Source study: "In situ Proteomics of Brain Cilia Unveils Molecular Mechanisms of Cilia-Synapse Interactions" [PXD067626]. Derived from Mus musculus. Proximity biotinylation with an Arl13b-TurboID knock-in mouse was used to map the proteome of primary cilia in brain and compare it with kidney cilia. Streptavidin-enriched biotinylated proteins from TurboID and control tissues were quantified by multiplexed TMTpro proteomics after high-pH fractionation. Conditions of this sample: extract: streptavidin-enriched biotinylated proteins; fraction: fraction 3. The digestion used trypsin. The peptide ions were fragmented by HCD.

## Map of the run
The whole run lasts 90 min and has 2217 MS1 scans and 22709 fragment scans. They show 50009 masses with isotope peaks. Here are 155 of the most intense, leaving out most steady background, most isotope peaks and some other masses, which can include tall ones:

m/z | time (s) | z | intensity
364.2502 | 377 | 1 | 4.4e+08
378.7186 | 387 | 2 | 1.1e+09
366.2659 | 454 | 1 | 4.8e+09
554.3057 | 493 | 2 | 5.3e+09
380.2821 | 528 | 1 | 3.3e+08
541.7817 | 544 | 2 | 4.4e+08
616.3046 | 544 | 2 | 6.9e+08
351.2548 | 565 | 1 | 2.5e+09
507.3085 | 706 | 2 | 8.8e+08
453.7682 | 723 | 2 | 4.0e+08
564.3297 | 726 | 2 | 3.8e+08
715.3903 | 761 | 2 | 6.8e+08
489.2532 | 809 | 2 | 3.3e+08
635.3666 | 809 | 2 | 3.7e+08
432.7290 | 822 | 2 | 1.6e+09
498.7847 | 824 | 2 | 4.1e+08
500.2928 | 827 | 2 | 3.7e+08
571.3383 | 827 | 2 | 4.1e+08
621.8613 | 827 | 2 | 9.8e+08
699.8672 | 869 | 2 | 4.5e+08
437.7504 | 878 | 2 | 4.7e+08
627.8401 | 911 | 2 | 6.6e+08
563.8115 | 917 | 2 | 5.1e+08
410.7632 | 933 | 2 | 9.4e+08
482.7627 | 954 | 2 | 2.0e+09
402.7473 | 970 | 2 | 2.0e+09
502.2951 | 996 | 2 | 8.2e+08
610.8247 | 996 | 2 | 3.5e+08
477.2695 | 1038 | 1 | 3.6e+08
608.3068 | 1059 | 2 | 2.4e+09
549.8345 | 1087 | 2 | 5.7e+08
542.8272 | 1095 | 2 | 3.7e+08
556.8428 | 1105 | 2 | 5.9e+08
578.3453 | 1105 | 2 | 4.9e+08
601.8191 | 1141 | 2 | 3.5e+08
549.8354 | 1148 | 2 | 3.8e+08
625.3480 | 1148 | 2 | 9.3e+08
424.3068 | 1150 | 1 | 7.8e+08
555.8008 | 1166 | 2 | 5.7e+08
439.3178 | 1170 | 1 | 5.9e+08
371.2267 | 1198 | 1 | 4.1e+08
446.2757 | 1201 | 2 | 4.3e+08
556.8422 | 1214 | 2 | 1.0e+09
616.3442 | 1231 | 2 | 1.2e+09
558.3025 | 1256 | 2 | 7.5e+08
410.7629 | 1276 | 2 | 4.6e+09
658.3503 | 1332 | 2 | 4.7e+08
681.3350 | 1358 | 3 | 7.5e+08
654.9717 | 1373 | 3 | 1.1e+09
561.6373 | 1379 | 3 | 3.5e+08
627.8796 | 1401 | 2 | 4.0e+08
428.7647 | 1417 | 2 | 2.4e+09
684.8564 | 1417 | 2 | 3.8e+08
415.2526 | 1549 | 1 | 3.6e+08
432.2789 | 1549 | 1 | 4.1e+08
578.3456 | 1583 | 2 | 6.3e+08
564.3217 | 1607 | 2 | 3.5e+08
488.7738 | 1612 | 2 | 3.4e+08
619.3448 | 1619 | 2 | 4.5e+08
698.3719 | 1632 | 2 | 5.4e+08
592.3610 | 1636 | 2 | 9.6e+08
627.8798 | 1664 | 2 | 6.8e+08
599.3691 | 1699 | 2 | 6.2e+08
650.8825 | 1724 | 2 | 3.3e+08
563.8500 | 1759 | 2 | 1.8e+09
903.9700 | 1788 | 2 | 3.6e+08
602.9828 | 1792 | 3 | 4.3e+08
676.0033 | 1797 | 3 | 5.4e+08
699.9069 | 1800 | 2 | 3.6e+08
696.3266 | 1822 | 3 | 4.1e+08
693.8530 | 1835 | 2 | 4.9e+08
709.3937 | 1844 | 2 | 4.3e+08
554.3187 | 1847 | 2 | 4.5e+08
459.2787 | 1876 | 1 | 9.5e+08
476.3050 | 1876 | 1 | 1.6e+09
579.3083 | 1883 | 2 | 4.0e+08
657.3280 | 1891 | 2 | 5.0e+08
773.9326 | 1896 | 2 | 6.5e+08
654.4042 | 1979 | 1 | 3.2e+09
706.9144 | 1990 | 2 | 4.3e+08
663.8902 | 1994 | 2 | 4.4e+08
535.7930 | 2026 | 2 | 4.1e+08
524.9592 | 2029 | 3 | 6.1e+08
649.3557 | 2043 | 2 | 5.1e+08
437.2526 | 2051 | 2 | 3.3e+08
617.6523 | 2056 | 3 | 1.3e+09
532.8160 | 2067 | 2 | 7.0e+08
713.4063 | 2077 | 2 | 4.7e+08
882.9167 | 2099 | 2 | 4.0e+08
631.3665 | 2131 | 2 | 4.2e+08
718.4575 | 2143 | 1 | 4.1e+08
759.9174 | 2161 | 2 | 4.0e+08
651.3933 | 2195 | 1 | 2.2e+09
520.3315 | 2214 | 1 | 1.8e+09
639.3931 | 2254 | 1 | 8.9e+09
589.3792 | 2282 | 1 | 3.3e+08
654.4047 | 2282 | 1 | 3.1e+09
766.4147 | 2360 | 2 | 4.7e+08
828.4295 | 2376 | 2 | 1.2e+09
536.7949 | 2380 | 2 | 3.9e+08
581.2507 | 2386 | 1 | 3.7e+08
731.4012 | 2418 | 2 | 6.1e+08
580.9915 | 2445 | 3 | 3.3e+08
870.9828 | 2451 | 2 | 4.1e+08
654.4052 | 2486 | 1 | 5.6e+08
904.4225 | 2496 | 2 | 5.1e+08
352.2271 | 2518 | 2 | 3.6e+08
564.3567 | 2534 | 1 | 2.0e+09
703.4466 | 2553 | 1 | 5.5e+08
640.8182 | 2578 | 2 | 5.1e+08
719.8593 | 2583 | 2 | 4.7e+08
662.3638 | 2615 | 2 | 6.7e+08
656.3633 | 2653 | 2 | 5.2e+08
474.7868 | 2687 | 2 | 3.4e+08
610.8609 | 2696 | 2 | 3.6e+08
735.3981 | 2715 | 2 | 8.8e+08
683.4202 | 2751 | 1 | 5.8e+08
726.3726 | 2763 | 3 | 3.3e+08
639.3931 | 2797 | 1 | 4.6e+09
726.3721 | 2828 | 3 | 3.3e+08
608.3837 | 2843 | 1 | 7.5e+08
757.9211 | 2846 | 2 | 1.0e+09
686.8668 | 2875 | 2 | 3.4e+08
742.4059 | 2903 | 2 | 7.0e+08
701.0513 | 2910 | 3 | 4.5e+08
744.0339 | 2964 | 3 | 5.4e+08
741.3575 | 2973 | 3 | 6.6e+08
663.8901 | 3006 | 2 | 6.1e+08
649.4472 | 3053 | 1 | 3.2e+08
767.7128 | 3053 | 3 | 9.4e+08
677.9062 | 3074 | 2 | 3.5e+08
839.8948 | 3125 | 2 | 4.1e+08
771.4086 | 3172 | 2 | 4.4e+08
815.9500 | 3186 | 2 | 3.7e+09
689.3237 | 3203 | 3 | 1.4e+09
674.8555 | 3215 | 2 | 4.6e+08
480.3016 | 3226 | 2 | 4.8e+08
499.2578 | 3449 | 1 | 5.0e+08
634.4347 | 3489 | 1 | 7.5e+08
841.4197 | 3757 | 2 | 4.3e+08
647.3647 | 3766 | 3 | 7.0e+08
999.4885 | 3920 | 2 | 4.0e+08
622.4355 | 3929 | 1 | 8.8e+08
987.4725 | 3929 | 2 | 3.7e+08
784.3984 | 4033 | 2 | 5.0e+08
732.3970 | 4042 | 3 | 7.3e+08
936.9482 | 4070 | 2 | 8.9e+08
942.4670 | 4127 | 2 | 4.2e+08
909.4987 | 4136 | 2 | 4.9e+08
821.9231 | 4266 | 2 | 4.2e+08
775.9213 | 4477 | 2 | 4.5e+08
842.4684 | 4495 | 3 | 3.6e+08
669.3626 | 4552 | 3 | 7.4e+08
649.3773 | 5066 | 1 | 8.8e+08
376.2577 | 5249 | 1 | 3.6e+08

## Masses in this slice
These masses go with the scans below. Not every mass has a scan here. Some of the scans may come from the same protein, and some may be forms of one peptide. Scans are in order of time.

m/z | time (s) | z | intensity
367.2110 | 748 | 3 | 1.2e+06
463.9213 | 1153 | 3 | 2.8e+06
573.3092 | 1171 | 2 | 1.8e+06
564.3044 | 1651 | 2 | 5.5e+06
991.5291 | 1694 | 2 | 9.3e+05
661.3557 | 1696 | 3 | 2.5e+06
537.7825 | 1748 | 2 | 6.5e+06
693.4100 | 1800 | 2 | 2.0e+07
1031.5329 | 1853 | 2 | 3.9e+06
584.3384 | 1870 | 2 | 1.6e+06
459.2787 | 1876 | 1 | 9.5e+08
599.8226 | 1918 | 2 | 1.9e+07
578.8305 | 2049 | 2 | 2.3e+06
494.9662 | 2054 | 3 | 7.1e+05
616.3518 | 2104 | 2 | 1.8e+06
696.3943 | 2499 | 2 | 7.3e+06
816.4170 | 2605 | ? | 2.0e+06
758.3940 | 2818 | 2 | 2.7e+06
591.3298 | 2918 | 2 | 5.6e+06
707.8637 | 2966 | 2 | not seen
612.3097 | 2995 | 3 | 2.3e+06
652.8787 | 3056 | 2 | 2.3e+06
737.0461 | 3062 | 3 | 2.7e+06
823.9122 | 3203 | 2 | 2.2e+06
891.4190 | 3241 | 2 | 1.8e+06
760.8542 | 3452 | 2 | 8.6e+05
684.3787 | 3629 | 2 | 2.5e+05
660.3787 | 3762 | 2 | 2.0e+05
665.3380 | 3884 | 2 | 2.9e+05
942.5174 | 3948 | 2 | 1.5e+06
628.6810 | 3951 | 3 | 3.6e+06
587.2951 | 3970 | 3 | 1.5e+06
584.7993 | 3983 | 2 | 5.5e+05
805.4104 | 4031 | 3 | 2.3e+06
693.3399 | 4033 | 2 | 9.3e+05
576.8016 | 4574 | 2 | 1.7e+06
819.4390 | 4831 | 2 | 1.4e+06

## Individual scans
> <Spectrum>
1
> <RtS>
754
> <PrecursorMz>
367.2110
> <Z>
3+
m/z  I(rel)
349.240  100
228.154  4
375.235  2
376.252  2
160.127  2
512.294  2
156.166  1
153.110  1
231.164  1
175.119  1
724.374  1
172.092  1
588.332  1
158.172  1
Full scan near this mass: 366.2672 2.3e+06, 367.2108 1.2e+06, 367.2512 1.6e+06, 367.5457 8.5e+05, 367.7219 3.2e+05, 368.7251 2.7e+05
Best match: [TMTpro]-APDHSLR - highly likely
Source protein: Tubulin-folding cofactor B (Tbcb, Q9D1E6)
Fragment assignments: y1 (175.119) | y3 (375.235) | b1 (376.252) | y4 (512.294) | b3 (588.332) | y6 (724.374)

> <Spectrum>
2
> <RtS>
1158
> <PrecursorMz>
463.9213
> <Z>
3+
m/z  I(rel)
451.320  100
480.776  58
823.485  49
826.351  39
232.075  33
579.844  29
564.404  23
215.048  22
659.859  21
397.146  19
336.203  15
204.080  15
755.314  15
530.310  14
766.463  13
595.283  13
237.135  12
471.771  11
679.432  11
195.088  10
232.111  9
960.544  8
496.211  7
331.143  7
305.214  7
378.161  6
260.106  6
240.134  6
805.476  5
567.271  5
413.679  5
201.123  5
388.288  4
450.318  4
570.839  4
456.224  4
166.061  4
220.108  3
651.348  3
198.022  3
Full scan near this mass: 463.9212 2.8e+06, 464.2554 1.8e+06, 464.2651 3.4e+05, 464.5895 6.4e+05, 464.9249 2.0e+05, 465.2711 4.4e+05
Best match: AC[Carbamidomethyl]VVHGSDLK[TMTpro] - almost certain
Source protein: Sodium/potassium-transporting ATPase subunit alpha-2 (Atp1a2, Q6PIE5) (or a close relative)
Fragment assignments: int HG (195.088) | a2 (204.080) | b2 (232.075) | int C[Carbamidomethyl]V-CO (232.111) | int VH (237.135) | int C[Carbamidomethyl]V (260.106) | cleaved tag (305.214) | b3 (331.143) | int VVH (336.203) | int HGSD (397.146) | b8(2+) (413.679) | y1 (451.320) | y6-H2O(2+) (471.771) | y6(2+) (480.776) | y7(2+) (530.310) | y2 (564.404) | b5 (567.271) | y8-H2O(2+) (570.839) | y8(2+) (579.844) | y9-NH3(2+) (651.348) | y9(2+) (659.859) | y3 (679.432) | y4 (766.463) | y5-H2O (805.476) | y5 (823.485) | b8 (826.351) | y6 (960.544)

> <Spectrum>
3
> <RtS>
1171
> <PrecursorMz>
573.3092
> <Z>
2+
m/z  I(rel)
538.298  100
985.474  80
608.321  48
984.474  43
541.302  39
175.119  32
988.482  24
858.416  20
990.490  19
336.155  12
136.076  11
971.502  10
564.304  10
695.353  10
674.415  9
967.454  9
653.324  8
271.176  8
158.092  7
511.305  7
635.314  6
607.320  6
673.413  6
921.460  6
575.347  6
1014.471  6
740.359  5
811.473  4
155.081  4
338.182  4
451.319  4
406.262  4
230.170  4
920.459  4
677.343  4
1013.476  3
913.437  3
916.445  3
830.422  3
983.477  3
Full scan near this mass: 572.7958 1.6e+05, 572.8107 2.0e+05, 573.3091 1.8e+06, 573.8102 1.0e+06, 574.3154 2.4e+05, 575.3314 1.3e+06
Best match: [TMTpro]-TSN[Deamidated]SYLR - almost certain
Source protein: AP-1 complex subunit gamma-1 (Ap1g1, P22892)
Fragment assignments: imm(Y) (136.076) | y1-NH3 (158.092) | y1 (175.119) | y2-NH3 (271.176) | b1 (406.262) | y4 (538.298) | prec-H2O(2+) (564.304) | b3 (608.321) | y5-H2O (635.314) | y5 (653.324) | b4-H2O (677.343) | b4 (695.353) | y6 (740.359) | a5 (830.422) | b5 (858.416) | b6 (971.502)

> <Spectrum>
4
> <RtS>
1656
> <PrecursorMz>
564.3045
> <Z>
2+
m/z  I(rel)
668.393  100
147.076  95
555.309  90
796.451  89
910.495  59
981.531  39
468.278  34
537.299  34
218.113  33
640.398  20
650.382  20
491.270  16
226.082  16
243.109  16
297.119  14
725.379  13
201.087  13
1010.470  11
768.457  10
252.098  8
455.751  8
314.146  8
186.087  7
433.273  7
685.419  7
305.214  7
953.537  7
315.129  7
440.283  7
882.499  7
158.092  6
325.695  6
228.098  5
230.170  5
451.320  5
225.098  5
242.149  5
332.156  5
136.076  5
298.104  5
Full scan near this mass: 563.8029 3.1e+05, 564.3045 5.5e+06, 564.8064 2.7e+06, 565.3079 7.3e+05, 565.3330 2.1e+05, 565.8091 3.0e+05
Best match: [TMTpro]-YSIQNAQ - almost certain
Source protein: Somatotropin (Gh1, P06880)
Fragment assignments: imm(Y) (136.076) | y1 (147.076) | int NA-CO (158.092) | int NA (186.087) | y2-NH3 (201.087) | y2 (218.113) | int IQ (242.149) | int QN (243.109) | cleaved tag (305.214) | y3-H2O (314.146) | y3-NH3 (315.129) | y3 (332.156) | a1 (440.283) | b1 (468.278) | b2-H2O (537.299) | b2 (555.309) | a3 (640.398) | b3-H2O (650.382) | b3 (668.393) | a4 (768.457) | b4 (796.451) | a5 (882.499) | b5 (910.495) | a6 (953.537) | b6 (981.531)

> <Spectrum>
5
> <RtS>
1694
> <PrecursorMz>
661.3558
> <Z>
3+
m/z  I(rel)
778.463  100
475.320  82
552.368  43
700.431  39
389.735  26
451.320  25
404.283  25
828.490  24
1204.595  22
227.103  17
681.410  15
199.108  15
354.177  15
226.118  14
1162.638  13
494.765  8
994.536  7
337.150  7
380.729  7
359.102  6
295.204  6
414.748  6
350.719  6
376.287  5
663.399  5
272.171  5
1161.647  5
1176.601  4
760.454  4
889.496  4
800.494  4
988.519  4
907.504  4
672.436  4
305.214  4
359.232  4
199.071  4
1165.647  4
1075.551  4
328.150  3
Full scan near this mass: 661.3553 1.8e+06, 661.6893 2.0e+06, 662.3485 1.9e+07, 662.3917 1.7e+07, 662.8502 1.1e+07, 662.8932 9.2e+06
Best match: [TMTpro]-VAPQQC[Carbamidomethyl]SEPETK[TMTpro] - almost certain
Source protein: Rab-like protein 6 (Rabl6, Q5U3K5)
Fragment assignments: int EP-CO (199.108) | int PQ (226.118) | int EP (227.103) | cleaved tag (305.214) | int PET (328.150) | int PQQ (354.177) | a1 (376.287) | y4-H2O(2+) (380.729) | y4(2+) (389.735) | b1 (404.283) | y1 (451.320) | b2 (475.320) | y2 (552.368) | y3-H2O (663.399) | a4 (672.436) | y3 (681.410) | b4 (700.431) | y4-H2O (760.454) | y4 (778.463) | a5 (800.494) | b5 (828.490) | y5-H2O (889.496) | y5 (907.504) | b6 (988.519) | y6 (994.536) | b7 (1075.551) | a8 (1176.601) | b8 (1204.595)

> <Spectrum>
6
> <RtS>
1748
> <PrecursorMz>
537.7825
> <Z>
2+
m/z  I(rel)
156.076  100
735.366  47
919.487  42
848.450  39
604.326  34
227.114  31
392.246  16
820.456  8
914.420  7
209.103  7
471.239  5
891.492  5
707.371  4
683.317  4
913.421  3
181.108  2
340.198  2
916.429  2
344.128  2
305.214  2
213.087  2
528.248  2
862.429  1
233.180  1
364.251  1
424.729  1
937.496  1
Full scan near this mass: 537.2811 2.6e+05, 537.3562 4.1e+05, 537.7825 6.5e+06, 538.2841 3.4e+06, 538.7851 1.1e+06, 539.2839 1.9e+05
Best match: [TMTpro]-SPDMLAH - almost certain
Source protein: AP-1 complex subunit gamma-1 (Ap1g1, P22892)
Fragment assignments: y1 (156.076) | y2-H2O (209.103) | int PD (213.087) | y2 (227.114) | cleaved tag (305.214) | y3 (340.198) | int PDM (344.128) | a1 (364.251) | b1 (392.246) | y4 (471.239) | int PDMLA (528.248) | b3 (604.326) | y6 (683.317) | a4 (707.371) | b4 (735.366) | a5 (820.456) | b5 (848.450) | a6 (891.492) | b6 (919.487)

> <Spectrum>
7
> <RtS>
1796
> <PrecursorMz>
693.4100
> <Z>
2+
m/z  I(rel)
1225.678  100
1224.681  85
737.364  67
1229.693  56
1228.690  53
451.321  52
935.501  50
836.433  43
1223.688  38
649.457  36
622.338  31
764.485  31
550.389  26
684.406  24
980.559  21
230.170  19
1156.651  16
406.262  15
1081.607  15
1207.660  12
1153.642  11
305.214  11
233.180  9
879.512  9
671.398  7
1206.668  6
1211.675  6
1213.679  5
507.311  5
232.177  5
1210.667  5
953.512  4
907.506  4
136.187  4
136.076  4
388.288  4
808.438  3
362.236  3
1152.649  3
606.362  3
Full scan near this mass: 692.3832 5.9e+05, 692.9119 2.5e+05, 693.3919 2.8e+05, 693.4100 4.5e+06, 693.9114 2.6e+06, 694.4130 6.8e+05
Best match: [TMTpro]-TTDDVVK[TMTpro] - almost certain
Source protein: Rab-like protein 6 (Rabl6, Q5U3K5)
Fragment assignments: cleaved tag (305.214) | b1 (406.262) | y1 (451.321) | b2 (507.311) | y2 (550.389) | b3 (622.338) | y3 (649.457) | prec-H2O(2+) (684.406) | b4 (737.364) | y4 (764.485) | a5 (808.438) | b5 (836.433) | y5 (879.512) | a6 (907.506) | b6 (935.501) | y6 (980.559)

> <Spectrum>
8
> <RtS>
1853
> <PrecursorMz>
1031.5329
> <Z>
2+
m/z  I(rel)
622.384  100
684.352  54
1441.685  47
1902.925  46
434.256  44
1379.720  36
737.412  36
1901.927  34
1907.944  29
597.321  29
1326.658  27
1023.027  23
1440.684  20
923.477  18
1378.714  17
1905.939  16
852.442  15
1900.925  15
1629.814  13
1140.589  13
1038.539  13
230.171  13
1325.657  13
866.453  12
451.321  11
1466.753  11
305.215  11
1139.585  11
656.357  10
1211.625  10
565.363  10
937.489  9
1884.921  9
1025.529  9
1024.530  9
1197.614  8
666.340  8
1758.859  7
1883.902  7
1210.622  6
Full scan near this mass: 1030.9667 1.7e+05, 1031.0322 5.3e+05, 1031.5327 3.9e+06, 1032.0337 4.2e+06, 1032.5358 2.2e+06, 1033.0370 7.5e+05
Best match: [TMTpro]-EYSPAATTAEN[Deamidated]GGGK[TMTpro] - almost certain
Source protein: Sodium/potassium-transporting ATPase subunit alpha-2 (Atp1a2, Q6PIE5)
Fragment assignments: cleaved tag (305.215) | b1 (434.256) | y1 (451.321) | y3 (565.363) | b2 (597.321) | y4 (622.384) | a3 (656.357) | b3-H2O (666.340) | b3 (684.352) | y5 (737.412) | b5 (852.442) | y6 (866.453) | b6 (923.477) | y7 (937.489) | prec-NH3(2+) (1023.027) | b7 (1024.530) | b7 isotope (1025.529) | y8 (1038.539) | y9 (1139.585) | y9 isotope (1140.589) | y10 (1210.622) | b10 (1325.657) | y12 (1378.714) | b11 (1440.684)

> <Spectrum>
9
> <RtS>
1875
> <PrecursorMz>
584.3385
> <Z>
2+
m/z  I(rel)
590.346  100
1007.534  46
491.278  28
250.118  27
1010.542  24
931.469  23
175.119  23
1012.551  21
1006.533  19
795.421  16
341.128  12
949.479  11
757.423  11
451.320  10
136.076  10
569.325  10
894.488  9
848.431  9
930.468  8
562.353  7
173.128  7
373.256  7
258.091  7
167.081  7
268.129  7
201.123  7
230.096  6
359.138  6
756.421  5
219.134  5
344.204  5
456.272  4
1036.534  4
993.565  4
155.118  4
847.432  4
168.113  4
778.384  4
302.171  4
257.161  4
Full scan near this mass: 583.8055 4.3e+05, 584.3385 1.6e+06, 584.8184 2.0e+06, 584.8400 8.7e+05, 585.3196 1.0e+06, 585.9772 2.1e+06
Best match: [TMTpro]-TYPEVVR - highly likely
Source protein: Serine/threonine-protein phosphatase 2A 56 kDa regulatory subunit epsilon isoform (Ppp2r5e, Q61151)
Fragment assignments: imm(Y) (136.076) | y1 (175.119) | y2-NH3 (257.161) | y3 (373.256) | b2 (569.325) | b4 (795.421) | b5 (894.488) | b6 (993.565)

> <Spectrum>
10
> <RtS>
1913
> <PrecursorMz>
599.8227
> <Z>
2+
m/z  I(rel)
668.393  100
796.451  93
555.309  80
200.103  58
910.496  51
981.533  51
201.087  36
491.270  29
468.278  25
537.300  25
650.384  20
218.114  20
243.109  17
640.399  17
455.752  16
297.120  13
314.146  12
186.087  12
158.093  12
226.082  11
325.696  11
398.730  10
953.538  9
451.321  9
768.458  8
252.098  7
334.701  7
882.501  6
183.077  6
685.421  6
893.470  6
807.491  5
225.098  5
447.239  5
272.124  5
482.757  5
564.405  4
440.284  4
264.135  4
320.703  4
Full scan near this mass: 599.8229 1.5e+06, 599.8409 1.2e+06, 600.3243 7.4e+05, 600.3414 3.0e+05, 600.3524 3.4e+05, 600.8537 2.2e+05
Compared with scan 4, the neutral mass is about 71.04 Da heavier. Shared peaks include that scan's b1, b2, b3, b4, b5 and b6. Shifted by that mass: scan 4's y1 to 218.114 (y2 here).
Best match: [TMTpro]-YSIQNAQA - almost certain
Source protein: Somatotropin (Gh1, P06880)
Fragment assignments: int NA-CO (158.093) | int NA (186.087) | y2-H2O (200.103) | y2-NH3 (201.087) | y2 (218.114) | int QN (243.109) | y3-NH3 (272.124) | int QNA (314.146) | a1 (440.284) | b1 (468.278) | b2-H2O (537.300) | b2 (555.309) | a3 (640.399) | b3-H2O (650.384) | b3 (668.393) | a4 (768.458) | b4 (796.451) | a5 (882.501) | b5-NH3 (893.470) | b5 (910.496) | a6 (953.538) | b6 (981.533)

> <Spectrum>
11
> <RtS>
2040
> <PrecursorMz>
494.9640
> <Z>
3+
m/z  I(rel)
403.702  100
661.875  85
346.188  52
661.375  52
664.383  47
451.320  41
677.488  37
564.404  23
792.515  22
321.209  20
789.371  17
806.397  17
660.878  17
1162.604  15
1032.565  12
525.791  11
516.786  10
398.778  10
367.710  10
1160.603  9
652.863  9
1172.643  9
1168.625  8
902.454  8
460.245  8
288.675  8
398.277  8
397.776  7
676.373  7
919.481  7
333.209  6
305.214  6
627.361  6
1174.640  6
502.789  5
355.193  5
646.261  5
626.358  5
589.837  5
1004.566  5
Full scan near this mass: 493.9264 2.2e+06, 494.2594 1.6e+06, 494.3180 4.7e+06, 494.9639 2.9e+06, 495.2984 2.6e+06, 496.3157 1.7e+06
Best match: [TMTpro]-RDDDIIK[TMTpro] - almost certain
Source protein: Lipid droplet-associated hydrolase (Ldah, Q8BVA5)
Fragment assignments: b2(2+) (288.675) | cleaved tag (305.214) | b3(2+) (346.188) | b4(2+) (403.702) | y1 (451.320) | b5(2+) (460.245) | b6(2+) (516.786) | y2 (564.404) | y3 (677.488) | b4-NH3 (789.371) | y4 (792.515) | b4 (806.397) | b5-NH3 (902.454) | b5 (919.481) | y6-H2O (1004.566) | b6 (1032.565)

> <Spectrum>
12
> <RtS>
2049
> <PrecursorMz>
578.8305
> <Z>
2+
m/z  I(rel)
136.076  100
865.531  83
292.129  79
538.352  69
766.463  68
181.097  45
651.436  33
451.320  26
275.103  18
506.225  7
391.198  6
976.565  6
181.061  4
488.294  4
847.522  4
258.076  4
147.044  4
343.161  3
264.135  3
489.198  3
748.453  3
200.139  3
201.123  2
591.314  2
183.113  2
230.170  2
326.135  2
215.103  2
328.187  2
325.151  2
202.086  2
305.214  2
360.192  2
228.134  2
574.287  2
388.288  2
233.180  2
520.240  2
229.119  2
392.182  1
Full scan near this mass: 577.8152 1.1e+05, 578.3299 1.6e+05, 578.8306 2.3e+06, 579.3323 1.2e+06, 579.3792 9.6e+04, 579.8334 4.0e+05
Best match: YQVDLSK[TMTpro] - almost certain
Source protein: Sodium/potassium-transporting ATPase subunit alpha-2 (Atp1a2, Q6PIE5)
Fragment assignments: imm(Y) (136.076) | int LS-H2O (183.113) | int QV-CO (200.139) | int LS (201.123) | int VD (215.103) | int QV (228.134) | int DL (229.119) | a2 (264.135) | b2-NH3 (275.103) | b2 (292.129) | cleaved tag (305.214) | int VDL (328.187) | int QVD (343.161) | b3 (391.198) | y1 (451.320) | y6-H2O(2+) (488.294) | b4-NH3 (489.198) | b4 (506.225) | y2 (538.352) | y3 (651.436) | y4-H2O (748.453) | y4 (766.463) | y5-H2O (847.522) | y5 (865.531) | y6-NH3 (976.565)

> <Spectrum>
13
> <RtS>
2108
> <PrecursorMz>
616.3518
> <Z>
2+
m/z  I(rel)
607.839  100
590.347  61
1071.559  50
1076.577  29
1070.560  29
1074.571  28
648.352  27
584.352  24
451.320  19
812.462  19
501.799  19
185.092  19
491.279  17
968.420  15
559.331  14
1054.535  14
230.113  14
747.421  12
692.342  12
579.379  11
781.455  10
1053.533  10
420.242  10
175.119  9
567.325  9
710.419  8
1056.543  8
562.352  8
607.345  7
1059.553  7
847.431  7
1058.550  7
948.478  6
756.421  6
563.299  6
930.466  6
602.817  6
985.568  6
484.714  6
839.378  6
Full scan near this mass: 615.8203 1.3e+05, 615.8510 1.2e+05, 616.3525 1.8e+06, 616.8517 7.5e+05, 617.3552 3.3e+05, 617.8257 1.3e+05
Best match: [TMTpro]-DIDVVRPN - highly likely
Source protein: Small ribosomal subunit protein bS6m (Mrps6, P58064)
Fragment assignments: y2 (230.113) | b1 (420.242) | b6(2+) (501.799) | y5-NH3 (567.325) | y5 (584.352) | prec-H2O(2+) (607.345) | prec-NH3(2+) (607.839) | b3 (648.352) | b4 (747.421) | y7 (812.462) | b6-NH3 (985.568)

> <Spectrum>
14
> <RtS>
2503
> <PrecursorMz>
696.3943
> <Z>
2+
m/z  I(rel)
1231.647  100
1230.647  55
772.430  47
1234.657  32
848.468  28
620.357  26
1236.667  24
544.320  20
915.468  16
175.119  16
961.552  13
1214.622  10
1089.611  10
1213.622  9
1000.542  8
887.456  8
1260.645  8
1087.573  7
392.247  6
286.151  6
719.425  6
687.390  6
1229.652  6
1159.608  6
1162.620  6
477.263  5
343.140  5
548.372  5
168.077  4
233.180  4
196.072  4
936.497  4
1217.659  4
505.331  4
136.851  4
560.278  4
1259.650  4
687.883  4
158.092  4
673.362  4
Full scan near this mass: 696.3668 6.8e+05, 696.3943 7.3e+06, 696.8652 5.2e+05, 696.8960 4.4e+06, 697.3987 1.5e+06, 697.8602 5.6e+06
Best match: [TMTpro]-SIDVELQQR - almost certain
Source protein: AP-1 complex subunit gamma-1 (Ap1g1, P22892)
Fragment assignments: y1-NH3 (158.092) | y1 (175.119) | y2-NH3 (286.151) | b1 (392.247) | b2 (505.331) | y4 (544.320) | b3 (620.357) | y5 (673.362) | prec-H2O(2+) (687.390) | prec-NH3(2+) (687.883) | b4 (719.425) | y6 (772.430) | b5 (848.468) | y7 (887.456) | b6 (961.552) | y8 (1000.542) | b7 (1089.611) | b8 (1217.659)

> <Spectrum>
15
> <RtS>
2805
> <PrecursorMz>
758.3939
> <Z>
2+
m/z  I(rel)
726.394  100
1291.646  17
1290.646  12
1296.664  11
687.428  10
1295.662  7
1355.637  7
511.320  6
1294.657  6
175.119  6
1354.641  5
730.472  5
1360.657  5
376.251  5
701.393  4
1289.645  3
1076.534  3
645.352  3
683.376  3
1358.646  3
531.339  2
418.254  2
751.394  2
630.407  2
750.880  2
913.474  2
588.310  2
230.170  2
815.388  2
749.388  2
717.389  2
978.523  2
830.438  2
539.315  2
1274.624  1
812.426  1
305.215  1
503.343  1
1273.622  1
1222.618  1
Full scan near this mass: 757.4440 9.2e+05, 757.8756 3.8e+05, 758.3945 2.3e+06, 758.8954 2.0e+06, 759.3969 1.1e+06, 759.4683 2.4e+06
Best match: [TMTpro]-AYM[Oxidation]ELGGLGER - highly likely
Source protein: Sodium/potassium-transporting ATPase subunit alpha-2 (Atp1a2, Q6PIE5) (or a close relative)
Fragment assignments: y1 (175.119) | cleaved tag (305.215) | b1 (376.251) | a2 (511.320) | b2 (539.315) | y6 (588.310) | y7-H2O (683.376) | y7 (701.393) | prec-CH4SO(2+) (726.394) | prec-H2O(2+) (749.388) | b4-CH4SO (751.394) | y8-H2O (812.426) | b4 (815.388) | y8 (830.438) | y9-CH4SO (913.474) | b7-CH4SO (978.523) | y10-CH4SO (1076.534)

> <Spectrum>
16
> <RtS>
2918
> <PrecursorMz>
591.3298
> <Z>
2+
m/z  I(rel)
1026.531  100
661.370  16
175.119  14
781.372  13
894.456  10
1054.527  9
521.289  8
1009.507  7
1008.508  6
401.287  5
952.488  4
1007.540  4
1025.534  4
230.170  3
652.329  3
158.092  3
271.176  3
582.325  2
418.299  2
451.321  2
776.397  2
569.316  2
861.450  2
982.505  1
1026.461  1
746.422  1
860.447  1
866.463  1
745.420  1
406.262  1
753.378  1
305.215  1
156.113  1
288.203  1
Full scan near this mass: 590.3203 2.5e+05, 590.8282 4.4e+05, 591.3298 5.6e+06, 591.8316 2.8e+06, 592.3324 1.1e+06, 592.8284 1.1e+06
Best match: [TMTpro]-TDMELLR - highly likely
Source protein: Somatotropin (Gh1, P06880) (or a close relative)
Fragment assignments: y1-NH3 (158.092) | y1 (175.119) | y2-NH3 (271.176) | y2 (288.203) | cleaved tag (305.215) | y3 (401.287) | b1 (406.262) | b2 (521.289) | prec-H2O(2+) (582.325) | b3 (652.329) | y5 (661.370) | a4 (753.378) | y6 (776.397) | b4 (781.372) | a5 (866.463) | b5 (894.456) | b6 (1007.540)

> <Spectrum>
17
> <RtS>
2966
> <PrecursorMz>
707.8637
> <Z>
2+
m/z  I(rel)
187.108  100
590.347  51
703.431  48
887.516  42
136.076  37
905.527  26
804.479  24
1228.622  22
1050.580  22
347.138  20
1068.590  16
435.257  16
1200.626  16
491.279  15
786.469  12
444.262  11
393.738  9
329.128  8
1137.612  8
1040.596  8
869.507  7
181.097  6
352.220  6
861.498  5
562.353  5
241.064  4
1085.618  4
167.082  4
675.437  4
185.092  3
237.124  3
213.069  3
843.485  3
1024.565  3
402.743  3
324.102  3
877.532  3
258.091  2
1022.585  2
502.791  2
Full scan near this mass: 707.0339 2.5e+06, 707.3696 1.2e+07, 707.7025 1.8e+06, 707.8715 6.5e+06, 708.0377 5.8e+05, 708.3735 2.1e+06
Best match: [TMTpro]-GEVITTYC[Carbamidomethyl]PA - almost certain
Source protein: Alpha-aminoadipic semialdehyde dehydrogenase (Aldh7a1, Q9DBF1)
Fragment assignments: imm(Y) (136.076) | y2 (187.108) | int C[Carbamidomethyl]P (258.091) | int YC[Carbamidomethyl] (324.102) | y3-H2O (329.128) | y3 (347.138) | b2 (491.279) | a3 (562.353) | b3 (590.347) | a4 (675.437) | b4 (703.431) | b5-H2O (786.469) | b5 (804.479) | a6 (877.532) | b6-H2O (887.516) | b6 (905.527) | a7 (1040.596) | b7-H2O (1050.580) | b7 (1068.590) | a8 (1200.626) | b8 (1228.622)

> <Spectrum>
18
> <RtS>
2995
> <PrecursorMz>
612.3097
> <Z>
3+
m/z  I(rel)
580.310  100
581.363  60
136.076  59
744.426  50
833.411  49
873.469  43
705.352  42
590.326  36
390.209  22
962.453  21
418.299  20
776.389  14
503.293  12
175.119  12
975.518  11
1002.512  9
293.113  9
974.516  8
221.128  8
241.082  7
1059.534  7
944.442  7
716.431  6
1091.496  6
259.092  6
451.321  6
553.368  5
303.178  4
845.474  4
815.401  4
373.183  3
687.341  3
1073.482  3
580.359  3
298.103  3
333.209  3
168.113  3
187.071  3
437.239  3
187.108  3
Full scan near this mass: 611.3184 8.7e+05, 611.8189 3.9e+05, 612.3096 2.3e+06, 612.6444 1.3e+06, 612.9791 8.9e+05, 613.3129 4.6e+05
Best match: [TMTpro]-LYYEEGADSLSQR - almost certain
Source protein: Protein phosphatase 1 regulatory subunit 29 (Elfn2, Q68FM6)
Fragment assignments: imm(Y) (136.076) | y1 (175.119) | int EG (187.071) | int EE-H2O (241.082) | int EE (259.092) | int YE (293.113) | y2 (303.178) | y3-NH3 (373.183) | y3 (390.209) | b1 (418.299) | y4 (503.293) | a2 (553.368) | b2 (581.363) | y5 (590.326) | y6-H2O (687.341) | y6 (705.352) | a3 (716.431) | b3 (744.426) | y7 (776.389) | y8-H2O (815.401) | y8 (833.411) | a4 (845.474) | b4 (873.469) | y9-H2O (944.442) | y9 (962.453) | a5 (974.516) | b5 (1002.512) | b6 (1059.534) | y10-H2O (1073.482) | y10 (1091.496)

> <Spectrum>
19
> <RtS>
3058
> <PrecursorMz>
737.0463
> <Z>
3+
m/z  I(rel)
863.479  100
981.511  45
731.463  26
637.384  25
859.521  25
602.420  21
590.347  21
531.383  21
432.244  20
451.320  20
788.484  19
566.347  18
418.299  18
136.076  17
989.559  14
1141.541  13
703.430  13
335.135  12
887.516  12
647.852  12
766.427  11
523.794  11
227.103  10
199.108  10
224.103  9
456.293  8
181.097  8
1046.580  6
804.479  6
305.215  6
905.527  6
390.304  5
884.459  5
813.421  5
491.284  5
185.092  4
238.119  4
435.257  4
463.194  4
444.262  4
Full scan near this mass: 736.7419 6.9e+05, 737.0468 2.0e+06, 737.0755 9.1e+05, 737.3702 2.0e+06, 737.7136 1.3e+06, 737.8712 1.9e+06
Against scan 17, this peptide measures about 794.40 Da heavier. The peaks in common include that scan's b3, b4, b5 and b6. Shifted by that mass: scan 17's y2 to 981.511 (y9 here), y3 to 1141.541 (y10 here).
Best match: [TMTpro]-GEVITTYC[Carbamidomethyl]PANNEPIAR - almost certain
Source protein: Alpha-aminoadipic semialdehyde dehydrogenase (Aldh7a1, Q9DBF1)
Fragment assignments: imm(Y) (136.076) | cleaved tag (305.215) | y4 (456.293) | b3 (590.347) | b4 (703.430) | b5 (804.479) | y7 (813.421) | y8 (884.459) | b6-H2O (887.516) | b6 (905.527) | y9 (981.511) | y10 (1141.541)

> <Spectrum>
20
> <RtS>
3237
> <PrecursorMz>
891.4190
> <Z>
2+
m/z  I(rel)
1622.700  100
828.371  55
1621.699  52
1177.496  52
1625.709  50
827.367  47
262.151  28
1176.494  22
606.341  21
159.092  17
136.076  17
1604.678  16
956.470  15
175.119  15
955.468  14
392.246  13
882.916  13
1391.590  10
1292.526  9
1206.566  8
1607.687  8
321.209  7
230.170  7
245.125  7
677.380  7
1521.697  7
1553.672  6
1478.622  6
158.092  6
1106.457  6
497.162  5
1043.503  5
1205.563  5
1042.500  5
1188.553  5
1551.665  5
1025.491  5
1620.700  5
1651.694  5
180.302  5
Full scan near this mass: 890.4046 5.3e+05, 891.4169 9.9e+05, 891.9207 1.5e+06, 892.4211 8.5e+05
Best match: [TMTpro]-SVDAYDSYWESR - almost certain
Source protein: Spermatogenesis-associated protein 2 (Spata2, Q8K004)
Fragment assignments: imm(Y) (136.076) | y1-NH3 (158.092) | imm(W) (159.092) | y1 (175.119) | y2-NH3 (245.125) | y2 (262.151) | b1 (392.246) | b3 (606.341) | b4 (677.380) | y6 (827.367) | b6 (955.468) | b6 isotope (956.470) | b7 (1042.500) | b7 isotope (1043.503) | y9 (1176.494) | b8 (1205.563)

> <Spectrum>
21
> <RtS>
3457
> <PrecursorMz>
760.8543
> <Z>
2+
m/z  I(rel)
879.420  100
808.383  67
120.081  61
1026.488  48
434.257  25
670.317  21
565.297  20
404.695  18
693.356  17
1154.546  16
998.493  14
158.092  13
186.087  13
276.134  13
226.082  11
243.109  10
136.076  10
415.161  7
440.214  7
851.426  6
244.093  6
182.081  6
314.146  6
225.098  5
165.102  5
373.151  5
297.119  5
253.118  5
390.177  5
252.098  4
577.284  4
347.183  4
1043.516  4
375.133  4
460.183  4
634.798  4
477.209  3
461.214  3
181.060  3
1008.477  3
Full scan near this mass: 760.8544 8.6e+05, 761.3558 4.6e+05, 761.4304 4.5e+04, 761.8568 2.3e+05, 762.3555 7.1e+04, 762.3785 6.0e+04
Best match: [TMTpro]-EMQDAFQNAY - almost certain
Source protein: Sodium/potassium-transporting ATPase subunit alpha-2 (Atp1a2, Q6PIE5)
Fragment assignments: imm(F) (120.081) | imm(Y) (136.076) | int NA-CO (158.092) | y1 (182.081) | int NA (186.087) | int QN (243.109) | int QD (244.093) | y2 (253.118) | int FQ (276.134) | int QNA (314.146) | int MQD (375.133) | int FQN (390.177) | b1 (434.257) | int AFQN (461.214) | y4-H2O (477.209) | b2 (565.297) | b3 (693.356) | b4 (808.383) | a5 (851.426) | b5 (879.420) | a6 (998.493) | b6-H2O (1008.477) | b6 (1026.488) | b7 (1154.546)

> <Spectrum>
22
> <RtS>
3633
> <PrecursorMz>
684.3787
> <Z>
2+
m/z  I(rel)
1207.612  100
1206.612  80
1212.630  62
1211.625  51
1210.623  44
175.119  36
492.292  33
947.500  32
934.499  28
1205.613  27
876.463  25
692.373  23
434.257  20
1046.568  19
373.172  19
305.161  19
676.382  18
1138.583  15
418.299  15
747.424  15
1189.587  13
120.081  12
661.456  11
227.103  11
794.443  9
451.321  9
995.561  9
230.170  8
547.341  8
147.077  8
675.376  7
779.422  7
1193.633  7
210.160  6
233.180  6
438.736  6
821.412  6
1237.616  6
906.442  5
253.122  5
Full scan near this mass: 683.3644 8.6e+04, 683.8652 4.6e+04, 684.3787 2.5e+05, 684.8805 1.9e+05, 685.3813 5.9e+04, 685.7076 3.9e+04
Best match: [TMTpro]-ELEAEAVFR - almost certain
Source protein: Dihydropyrimidinase-related protein 3 (Dpysl3, Q62188) (or a close relative)
Fragment assignments: imm(F) (120.081) | y1 (175.119) | y2-NH3 (305.161) | b1 (434.257) | y4 (492.292) | b2 (547.341) | prec-H2O(2+) (675.376) | b3 (676.382) | y6 (692.373) | b4 (747.424) | y7 (821.412) | b5 (876.463) | y8 (934.499) | b6 (947.500) | b7 (1046.568) | b8 (1193.633)

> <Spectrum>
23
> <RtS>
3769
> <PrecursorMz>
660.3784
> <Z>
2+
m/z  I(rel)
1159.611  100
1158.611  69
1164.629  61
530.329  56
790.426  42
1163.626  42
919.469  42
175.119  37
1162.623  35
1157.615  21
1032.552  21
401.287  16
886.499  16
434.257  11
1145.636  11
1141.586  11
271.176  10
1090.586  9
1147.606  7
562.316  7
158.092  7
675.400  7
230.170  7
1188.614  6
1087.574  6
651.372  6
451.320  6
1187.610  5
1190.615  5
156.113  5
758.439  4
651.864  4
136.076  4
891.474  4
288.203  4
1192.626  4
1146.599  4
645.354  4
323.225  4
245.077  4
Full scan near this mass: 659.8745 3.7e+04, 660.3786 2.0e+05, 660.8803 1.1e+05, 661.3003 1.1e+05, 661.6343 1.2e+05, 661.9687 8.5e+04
Best match: [TMTpro]-EQLDEILR - almost certain
Source protein: Sodium/potassium-transporting ATPase subunit alpha-2 (Atp1a2, Q6PIE5)
Fragment assignments: y1-NH3 (158.092) | y1 (175.119) | int DE (245.077) | y2-NH3 (271.176) | y2 (288.203) | y3 (401.287) | b1 (434.257) | y4 (530.329) | b2 (562.316) | y5 (645.354) | prec-H2O(2+) (651.372) | prec-NH3(2+) (651.864) | b3 (675.400) | y6 (758.439) | b4 (790.426) | y7 (886.499) | a5 (891.474) | b5 (919.469) | b6 (1032.552) | b7 (1145.636)

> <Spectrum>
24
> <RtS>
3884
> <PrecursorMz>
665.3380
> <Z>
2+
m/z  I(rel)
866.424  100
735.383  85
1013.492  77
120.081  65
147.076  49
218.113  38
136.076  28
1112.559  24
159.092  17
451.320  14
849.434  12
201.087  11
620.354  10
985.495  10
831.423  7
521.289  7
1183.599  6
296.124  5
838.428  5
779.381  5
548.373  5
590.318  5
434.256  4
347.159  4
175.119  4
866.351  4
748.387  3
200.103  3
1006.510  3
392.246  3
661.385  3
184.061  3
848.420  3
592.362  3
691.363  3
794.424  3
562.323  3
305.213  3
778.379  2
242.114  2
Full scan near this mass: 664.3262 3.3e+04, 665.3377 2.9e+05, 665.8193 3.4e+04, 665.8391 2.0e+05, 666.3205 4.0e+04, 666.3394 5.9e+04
Best match: [TMTpro]-SEVDMFVAQ - almost certain
Source protein: Golgi to ER traffic protein 4 homolog (Get4, Q9D1H7)
Fragment assignments: imm(F) (120.081) | y1 (147.076) | y2-H2O (200.103) | y2-NH3 (201.087) | y2 (218.113) | cleaved tag (305.213) | b1 (392.246) | b2 (521.289) | a3 (592.362) | b3 (620.354) | b4 (735.383) | a5 (838.428) | b5-H2O (848.420) | b5 (866.424) | a6 (985.495) | b6 (1013.492) | b7 (1112.559) | b8 (1183.599)

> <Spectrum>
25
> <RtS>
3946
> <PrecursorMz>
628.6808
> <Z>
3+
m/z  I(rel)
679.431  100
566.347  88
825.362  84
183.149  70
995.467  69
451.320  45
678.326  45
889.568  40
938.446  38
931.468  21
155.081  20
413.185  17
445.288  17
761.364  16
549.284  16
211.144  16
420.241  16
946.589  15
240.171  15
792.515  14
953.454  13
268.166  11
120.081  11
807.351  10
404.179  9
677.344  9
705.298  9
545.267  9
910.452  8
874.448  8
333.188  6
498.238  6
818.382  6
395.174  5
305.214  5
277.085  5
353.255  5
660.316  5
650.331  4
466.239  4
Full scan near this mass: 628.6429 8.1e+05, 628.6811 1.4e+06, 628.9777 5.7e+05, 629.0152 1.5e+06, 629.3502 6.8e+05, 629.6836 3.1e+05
Best match: [TMTpro]-DEEM[Oxidation]IGPILDK[TMTpro] - almost certain
Source protein: Obg-like ATPase 1 (Ola1, Q9CZ30)
Fragment assignments: int GP (155.081) | int PI-CO (183.149) | int PI (211.144) | int IGP (268.166) | int EM[Oxidation] (277.085) | cleaved tag (305.214) | b1 (420.241) | y5(2+) (445.288) | y1 (451.320) | b2 (549.284) | y2 (566.347) | a3 (650.331) | b3-H2O (660.316) | b3 (678.326) | y3 (679.431) | b4-CH4SO (761.364) | y4 (792.515) | b4-H2O (807.351) | b4 (825.362) | b5-CH4SO (874.448) | y5 (889.568) | a5 (910.452) | b6-CH4SO (931.468) | b5 (938.446) | y6 (946.589) | b6 (995.467)

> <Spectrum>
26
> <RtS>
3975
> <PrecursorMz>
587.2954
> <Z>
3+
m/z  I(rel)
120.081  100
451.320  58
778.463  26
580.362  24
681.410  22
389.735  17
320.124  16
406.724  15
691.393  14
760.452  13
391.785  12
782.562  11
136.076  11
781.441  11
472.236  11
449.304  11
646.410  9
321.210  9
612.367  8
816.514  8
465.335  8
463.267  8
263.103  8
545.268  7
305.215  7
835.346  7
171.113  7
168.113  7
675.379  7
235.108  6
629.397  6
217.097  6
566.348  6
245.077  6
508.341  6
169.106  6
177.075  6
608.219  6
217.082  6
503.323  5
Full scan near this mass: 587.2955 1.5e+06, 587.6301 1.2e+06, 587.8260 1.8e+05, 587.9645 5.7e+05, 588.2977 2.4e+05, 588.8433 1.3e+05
Best match: FDTDELNFPTEK[TMTpro] - almost certain
Source protein: Sodium/potassium-transporting ATPase subunit alpha-2 (Atp1a2, Q6PIE5)
Fragment assignments: imm(F) (120.081) | int DT (217.082) | a2 (235.108) | int DE (245.077) | b2 (263.103) | cleaved tag (305.215) | y4(2+) (389.735) | y1 (451.320) | y5(2+) (463.267) | y2 (580.362) | b5 (608.219) | y3 (681.410) | y4-H2O (760.452) | y4 (778.463) | b7 (835.346)

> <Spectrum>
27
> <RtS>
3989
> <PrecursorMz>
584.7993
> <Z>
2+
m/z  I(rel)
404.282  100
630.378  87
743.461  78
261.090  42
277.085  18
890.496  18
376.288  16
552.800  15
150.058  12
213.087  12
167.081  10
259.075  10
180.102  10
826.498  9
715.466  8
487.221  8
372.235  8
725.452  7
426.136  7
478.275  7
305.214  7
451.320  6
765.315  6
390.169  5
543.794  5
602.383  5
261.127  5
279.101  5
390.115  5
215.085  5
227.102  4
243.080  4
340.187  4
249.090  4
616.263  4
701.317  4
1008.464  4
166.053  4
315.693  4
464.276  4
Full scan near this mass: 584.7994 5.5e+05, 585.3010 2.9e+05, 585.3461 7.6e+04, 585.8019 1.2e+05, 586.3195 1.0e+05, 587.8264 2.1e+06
Best match: [TMTpro]-VPELM[Oxidation]EM - almost certain
Source protein: AP-1 complex subunit gamma-1 (Ap1g1, P22892)
Fragment assignments: y1 (150.058) | int PE (227.102) | int M[Oxidation]E-CO (249.090) | int M[Oxidation]E-H2O (259.075) | y2-H2O (261.090) | int LM[Oxidation] (261.127) | int M[Oxidation]E (277.085) | y2 (279.101) | cleaved tag (305.214) | int PEL (340.187) | a1 (376.288) | int ELM[Oxidation] (390.169) | b1 (404.282) | y3 (426.136) | int PELM[Oxidation] (487.221) | prec-CH4SO(2+) (552.800) | a3 (602.383) | int PELM[Oxidation]E (616.263) | b3 (630.378) | y6-CH4SO (701.317) | a4 (715.466) | b4-H2O (725.452) | b4 (743.461) | y6 (765.315) | b5-CH4SO (826.498) | b5 (890.496)

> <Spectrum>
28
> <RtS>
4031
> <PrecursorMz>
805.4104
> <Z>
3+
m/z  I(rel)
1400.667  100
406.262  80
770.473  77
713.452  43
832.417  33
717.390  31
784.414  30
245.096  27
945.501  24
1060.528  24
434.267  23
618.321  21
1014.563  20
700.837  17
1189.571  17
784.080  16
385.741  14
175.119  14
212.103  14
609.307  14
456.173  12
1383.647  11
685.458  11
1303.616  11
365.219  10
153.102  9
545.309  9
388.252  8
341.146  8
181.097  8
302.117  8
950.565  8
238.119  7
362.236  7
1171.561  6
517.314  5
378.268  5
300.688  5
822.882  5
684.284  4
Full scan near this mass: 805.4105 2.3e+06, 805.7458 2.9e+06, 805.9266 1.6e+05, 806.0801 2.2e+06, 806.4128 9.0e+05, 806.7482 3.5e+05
Best match: [TMTpro]-TPPLGPM[Oxidation]PNEDIDVSNLER - almost certain
Source protein: Large ribosomal subunit protein mL38 (Mrpl38, Q8K2M0)
Fragment assignments: y1 (175.119) | int PN (212.103) | int PM[Oxidation] (245.096) | int GPM[Oxidation] (302.117) | int PNE (341.146) | int PPLG (365.219) | a1 (378.268) | b1 (406.262) | int PNED (456.173) | int PPLGPM[Oxidation] (609.307) | y5 (618.321) | int PNEDID (684.284) | a4 (685.458) | y12(2+) (700.837) | b4 (713.452) | y6 (717.390) | b5 (770.473) | prec-CH4SO(3+) (784.080) | prec-CH4SO(3+) isotope (784.414) | y14(2+) (822.882) | y7 (832.417) | y8 (945.501) | b7-CH4SO (950.565) | b7 (1014.563) | y9 (1060.528) | y10-H2O (1171.561) | y10 (1189.571) | y11 (1303.616) | y12-NH3 (1383.647) | y12 (1400.667)

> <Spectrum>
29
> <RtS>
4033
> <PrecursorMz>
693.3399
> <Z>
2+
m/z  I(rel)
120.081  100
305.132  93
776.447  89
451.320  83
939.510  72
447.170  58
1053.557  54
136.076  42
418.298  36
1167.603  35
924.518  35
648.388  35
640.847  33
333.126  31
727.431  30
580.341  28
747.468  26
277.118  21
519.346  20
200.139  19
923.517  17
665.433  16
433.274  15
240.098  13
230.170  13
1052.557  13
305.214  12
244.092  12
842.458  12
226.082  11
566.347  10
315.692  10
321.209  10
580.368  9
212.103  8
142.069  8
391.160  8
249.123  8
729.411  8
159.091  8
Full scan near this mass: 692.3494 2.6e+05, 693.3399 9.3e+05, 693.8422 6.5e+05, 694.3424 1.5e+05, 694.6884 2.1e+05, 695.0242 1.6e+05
Best match: not identified

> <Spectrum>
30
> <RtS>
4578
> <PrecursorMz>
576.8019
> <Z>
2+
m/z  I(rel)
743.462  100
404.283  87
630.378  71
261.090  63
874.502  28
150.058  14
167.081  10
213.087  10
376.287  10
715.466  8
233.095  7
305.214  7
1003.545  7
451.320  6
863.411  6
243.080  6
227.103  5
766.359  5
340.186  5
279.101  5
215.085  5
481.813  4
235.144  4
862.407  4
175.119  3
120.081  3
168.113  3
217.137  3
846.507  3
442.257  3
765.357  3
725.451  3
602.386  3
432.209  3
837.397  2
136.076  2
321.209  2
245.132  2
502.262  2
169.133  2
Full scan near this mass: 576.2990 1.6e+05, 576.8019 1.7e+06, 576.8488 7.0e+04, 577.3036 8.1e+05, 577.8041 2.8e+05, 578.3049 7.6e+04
Against scan 27, this peptide measures about 15.99 Da lighter. Recurring here: scan 27's b1, b3, b4, y1 and y2. Shifted by that mass: that scan's b5 to 874.502.
Best match: [TMTpro]-VPELMEM - highly likely
Source protein: AP-1 complex subunit gamma-1 (Ap1g1, P22892)
Fragment assignments: y1 (150.058) | int LM-CO (217.137) | int PE (227.103) | int LM (245.132) | y2-H2O (261.090) | y2 (279.101) | cleaved tag (305.214) | int PEL (340.186) | a1 (376.287) | b1 (404.283) | a3 (602.386) | b3 (630.378) | a4 (715.466) | b4-H2O (725.451) | b4 (743.462) | a5 (846.507) | b5 (874.502) | b6 (1003.545)

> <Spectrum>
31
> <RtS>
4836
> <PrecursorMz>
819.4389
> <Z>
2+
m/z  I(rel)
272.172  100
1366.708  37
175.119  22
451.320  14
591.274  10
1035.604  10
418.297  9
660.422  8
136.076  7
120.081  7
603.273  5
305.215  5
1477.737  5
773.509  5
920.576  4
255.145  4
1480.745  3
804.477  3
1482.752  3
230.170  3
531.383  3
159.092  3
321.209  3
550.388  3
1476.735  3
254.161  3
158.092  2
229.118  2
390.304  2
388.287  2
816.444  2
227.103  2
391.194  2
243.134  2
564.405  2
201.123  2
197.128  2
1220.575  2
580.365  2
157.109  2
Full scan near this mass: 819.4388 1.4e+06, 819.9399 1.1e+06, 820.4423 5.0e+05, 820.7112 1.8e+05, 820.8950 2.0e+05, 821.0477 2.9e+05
Best match: [TMTpro]-LLELFDSEDPR - almost certain
Source protein: Serine/threonine-protein phosphatase 2A 56 kDa regulatory subunit epsilon isoform (Ppp2r5e, Q61151) (or a close relative)
Fragment assignments: imm(F) (120.081) | y1-H2O (157.109) | y1-NH3 (158.092) | y1 (175.119) | int LE (243.134) | y2-H2O (254.161) | y2-NH3 (255.145) | y2 (272.172) | cleaved tag (305.215) | a1 (390.304) | b1 (418.297) | b2 (531.383) | y5 (603.273) | b3 (660.422) | b4 (773.509) | b5 (920.576) | b6 (1035.604) | y10 (1220.575) | b9 (1366.708)

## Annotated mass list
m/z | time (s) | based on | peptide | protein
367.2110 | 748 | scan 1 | [TMTpro]-APDHSLR | Tbcb
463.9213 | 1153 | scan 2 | AC[Carbamidomethyl]VVHGSDLK[TMTpro] | Atp1a2 (or a close relative)
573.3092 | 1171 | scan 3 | [TMTpro]-TSN[Deamidated]SYLR | Ap1g1
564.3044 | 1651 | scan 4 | [TMTpro]-YSIQNAQ | Gh1
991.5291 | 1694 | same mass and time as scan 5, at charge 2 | [TMTpro]-VAPQQC[Carbamidomethyl]SEPETK[TMTpro] | Rabl6
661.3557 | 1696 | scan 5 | [TMTpro]-VAPQQC[Carbamidomethyl]SEPETK[TMTpro] | Rabl6
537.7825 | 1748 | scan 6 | [TMTpro]-SPDMLAH | Ap1g1
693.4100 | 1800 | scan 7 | [TMTpro]-TTDDVVK[TMTpro] | Rabl6
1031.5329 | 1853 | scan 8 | [TMTpro]-EYSPAATTAEN[Deamidated]GGGK[TMTpro] | Atp1a2
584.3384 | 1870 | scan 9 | [TMTpro]-TYPEVVR | Ppp2r5e
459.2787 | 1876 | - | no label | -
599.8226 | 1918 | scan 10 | [TMTpro]-YSIQNAQA | Gh1
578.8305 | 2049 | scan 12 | YQVDLSK[TMTpro] | Atp1a2
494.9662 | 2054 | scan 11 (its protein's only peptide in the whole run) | [TMTpro]-RDDDIIK[TMTpro] | Ldah (rests on one peptide)
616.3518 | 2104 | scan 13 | [TMTpro]-DIDVVRPN | Mrps6
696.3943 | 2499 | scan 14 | [TMTpro]-SIDVELQQR | Ap1g1
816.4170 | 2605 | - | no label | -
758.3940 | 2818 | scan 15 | [TMTpro]-AYM[Oxidation]ELGGLGER | Atp1a2 (or a close relative)
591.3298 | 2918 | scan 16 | [TMTpro]-TDMELLR | Gh1 (or a close relative)
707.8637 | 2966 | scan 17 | [TMTpro]-GEVITTYC[Carbamidomethyl]PA | Aldh7a1
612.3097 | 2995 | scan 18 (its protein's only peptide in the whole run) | [TMTpro]-LYYEEGADSLSQR | Elfn2 (rests on one peptide)
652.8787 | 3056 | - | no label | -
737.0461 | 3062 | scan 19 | [TMTpro]-GEVITTYC[Carbamidomethyl]PANNEPIAR | Aldh7a1
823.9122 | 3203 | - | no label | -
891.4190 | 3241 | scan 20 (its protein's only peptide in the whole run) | [TMTpro]-SVDAYDSYWESR | Spata2 (rests on one peptide)
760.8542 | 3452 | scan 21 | [TMTpro]-EMQDAFQNAY | Atp1a2
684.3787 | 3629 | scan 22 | [TMTpro]-ELEAEAVFR | Dpysl3 (or a close relative)
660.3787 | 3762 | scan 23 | [TMTpro]-EQLDEILR | Atp1a2
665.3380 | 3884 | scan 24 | [TMTpro]-SEVDMFVAQ | Get4
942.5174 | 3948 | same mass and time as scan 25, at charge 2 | [TMTpro]-DEEM[Oxidation]IGPILDK[TMTpro] | Ola1
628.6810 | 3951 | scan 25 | [TMTpro]-DEEM[Oxidation]IGPILDK[TMTpro] | Ola1
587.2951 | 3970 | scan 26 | FDTDELNFPTEK[TMTpro] | Atp1a2
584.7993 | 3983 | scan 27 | [TMTpro]-VPELM[Oxidation]EM | Ap1g1
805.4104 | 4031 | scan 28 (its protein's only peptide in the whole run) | [TMTpro]-TPPLGPM[Oxidation]PNEDIDVSNLER | Mrpl38 (rests on one peptide)
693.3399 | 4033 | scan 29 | no label | -
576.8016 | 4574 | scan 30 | [TMTpro]-VPELMEM | Ap1g1
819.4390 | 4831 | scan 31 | [TMTpro]-LLELFDSEDPR | Ppp2r5e (or a close relative)

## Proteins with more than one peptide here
- Scans 2, 8, 12, 15, 21, 23 and 26: 7 peptides of Sodium/potassium-transporting ATPase subunit alpha-2 (Atp1a2, Q6PIE5). These scans cover residues 8-22, 53-59, 530-548, 568-579, 659-668 and 673-680 of its 1020 residues. 2 of the peptides could also come from a close relative.
- Scans 3, 6, 14, 27 and 30: 4 peptides of AP-1 complex subunit gamma-1 (Ap1g1, P22892). These scans cover residues 148-154, 168-174, 205-211 and 554-562 of its 822 residues.
- Scans 4, 10 and 16: 3 peptides of Somatotropin (Gh1, P06880). These scans cover residues 68-75 and 96-102 of its 216 residues. 1 of the peptides could also come from a close relative.
- Scans 5 and 7: 2 peptides of Rab-like protein 6 (Rabl6, Q5U3K5). These scans cover residues 89-95 and 496-507 of its 725 residues.
- Scans 9 and 31: 2 peptides of Serine/threonine-protein phosphatase 2A 56 kDa regulatory subunit epsilon isoform (Ppp2r5e, Q61151). These scans cover residues 111-117 and 184-194 of its 467 residues. 1 of the peptides could also come from a close relative.
- Scans 17 and 19: 2 peptides of Alpha-aminoadipic semialdehyde dehydrogenase (Aldh7a1, Q9DBF1). These scans cover residues 63-79 of its 539 residues.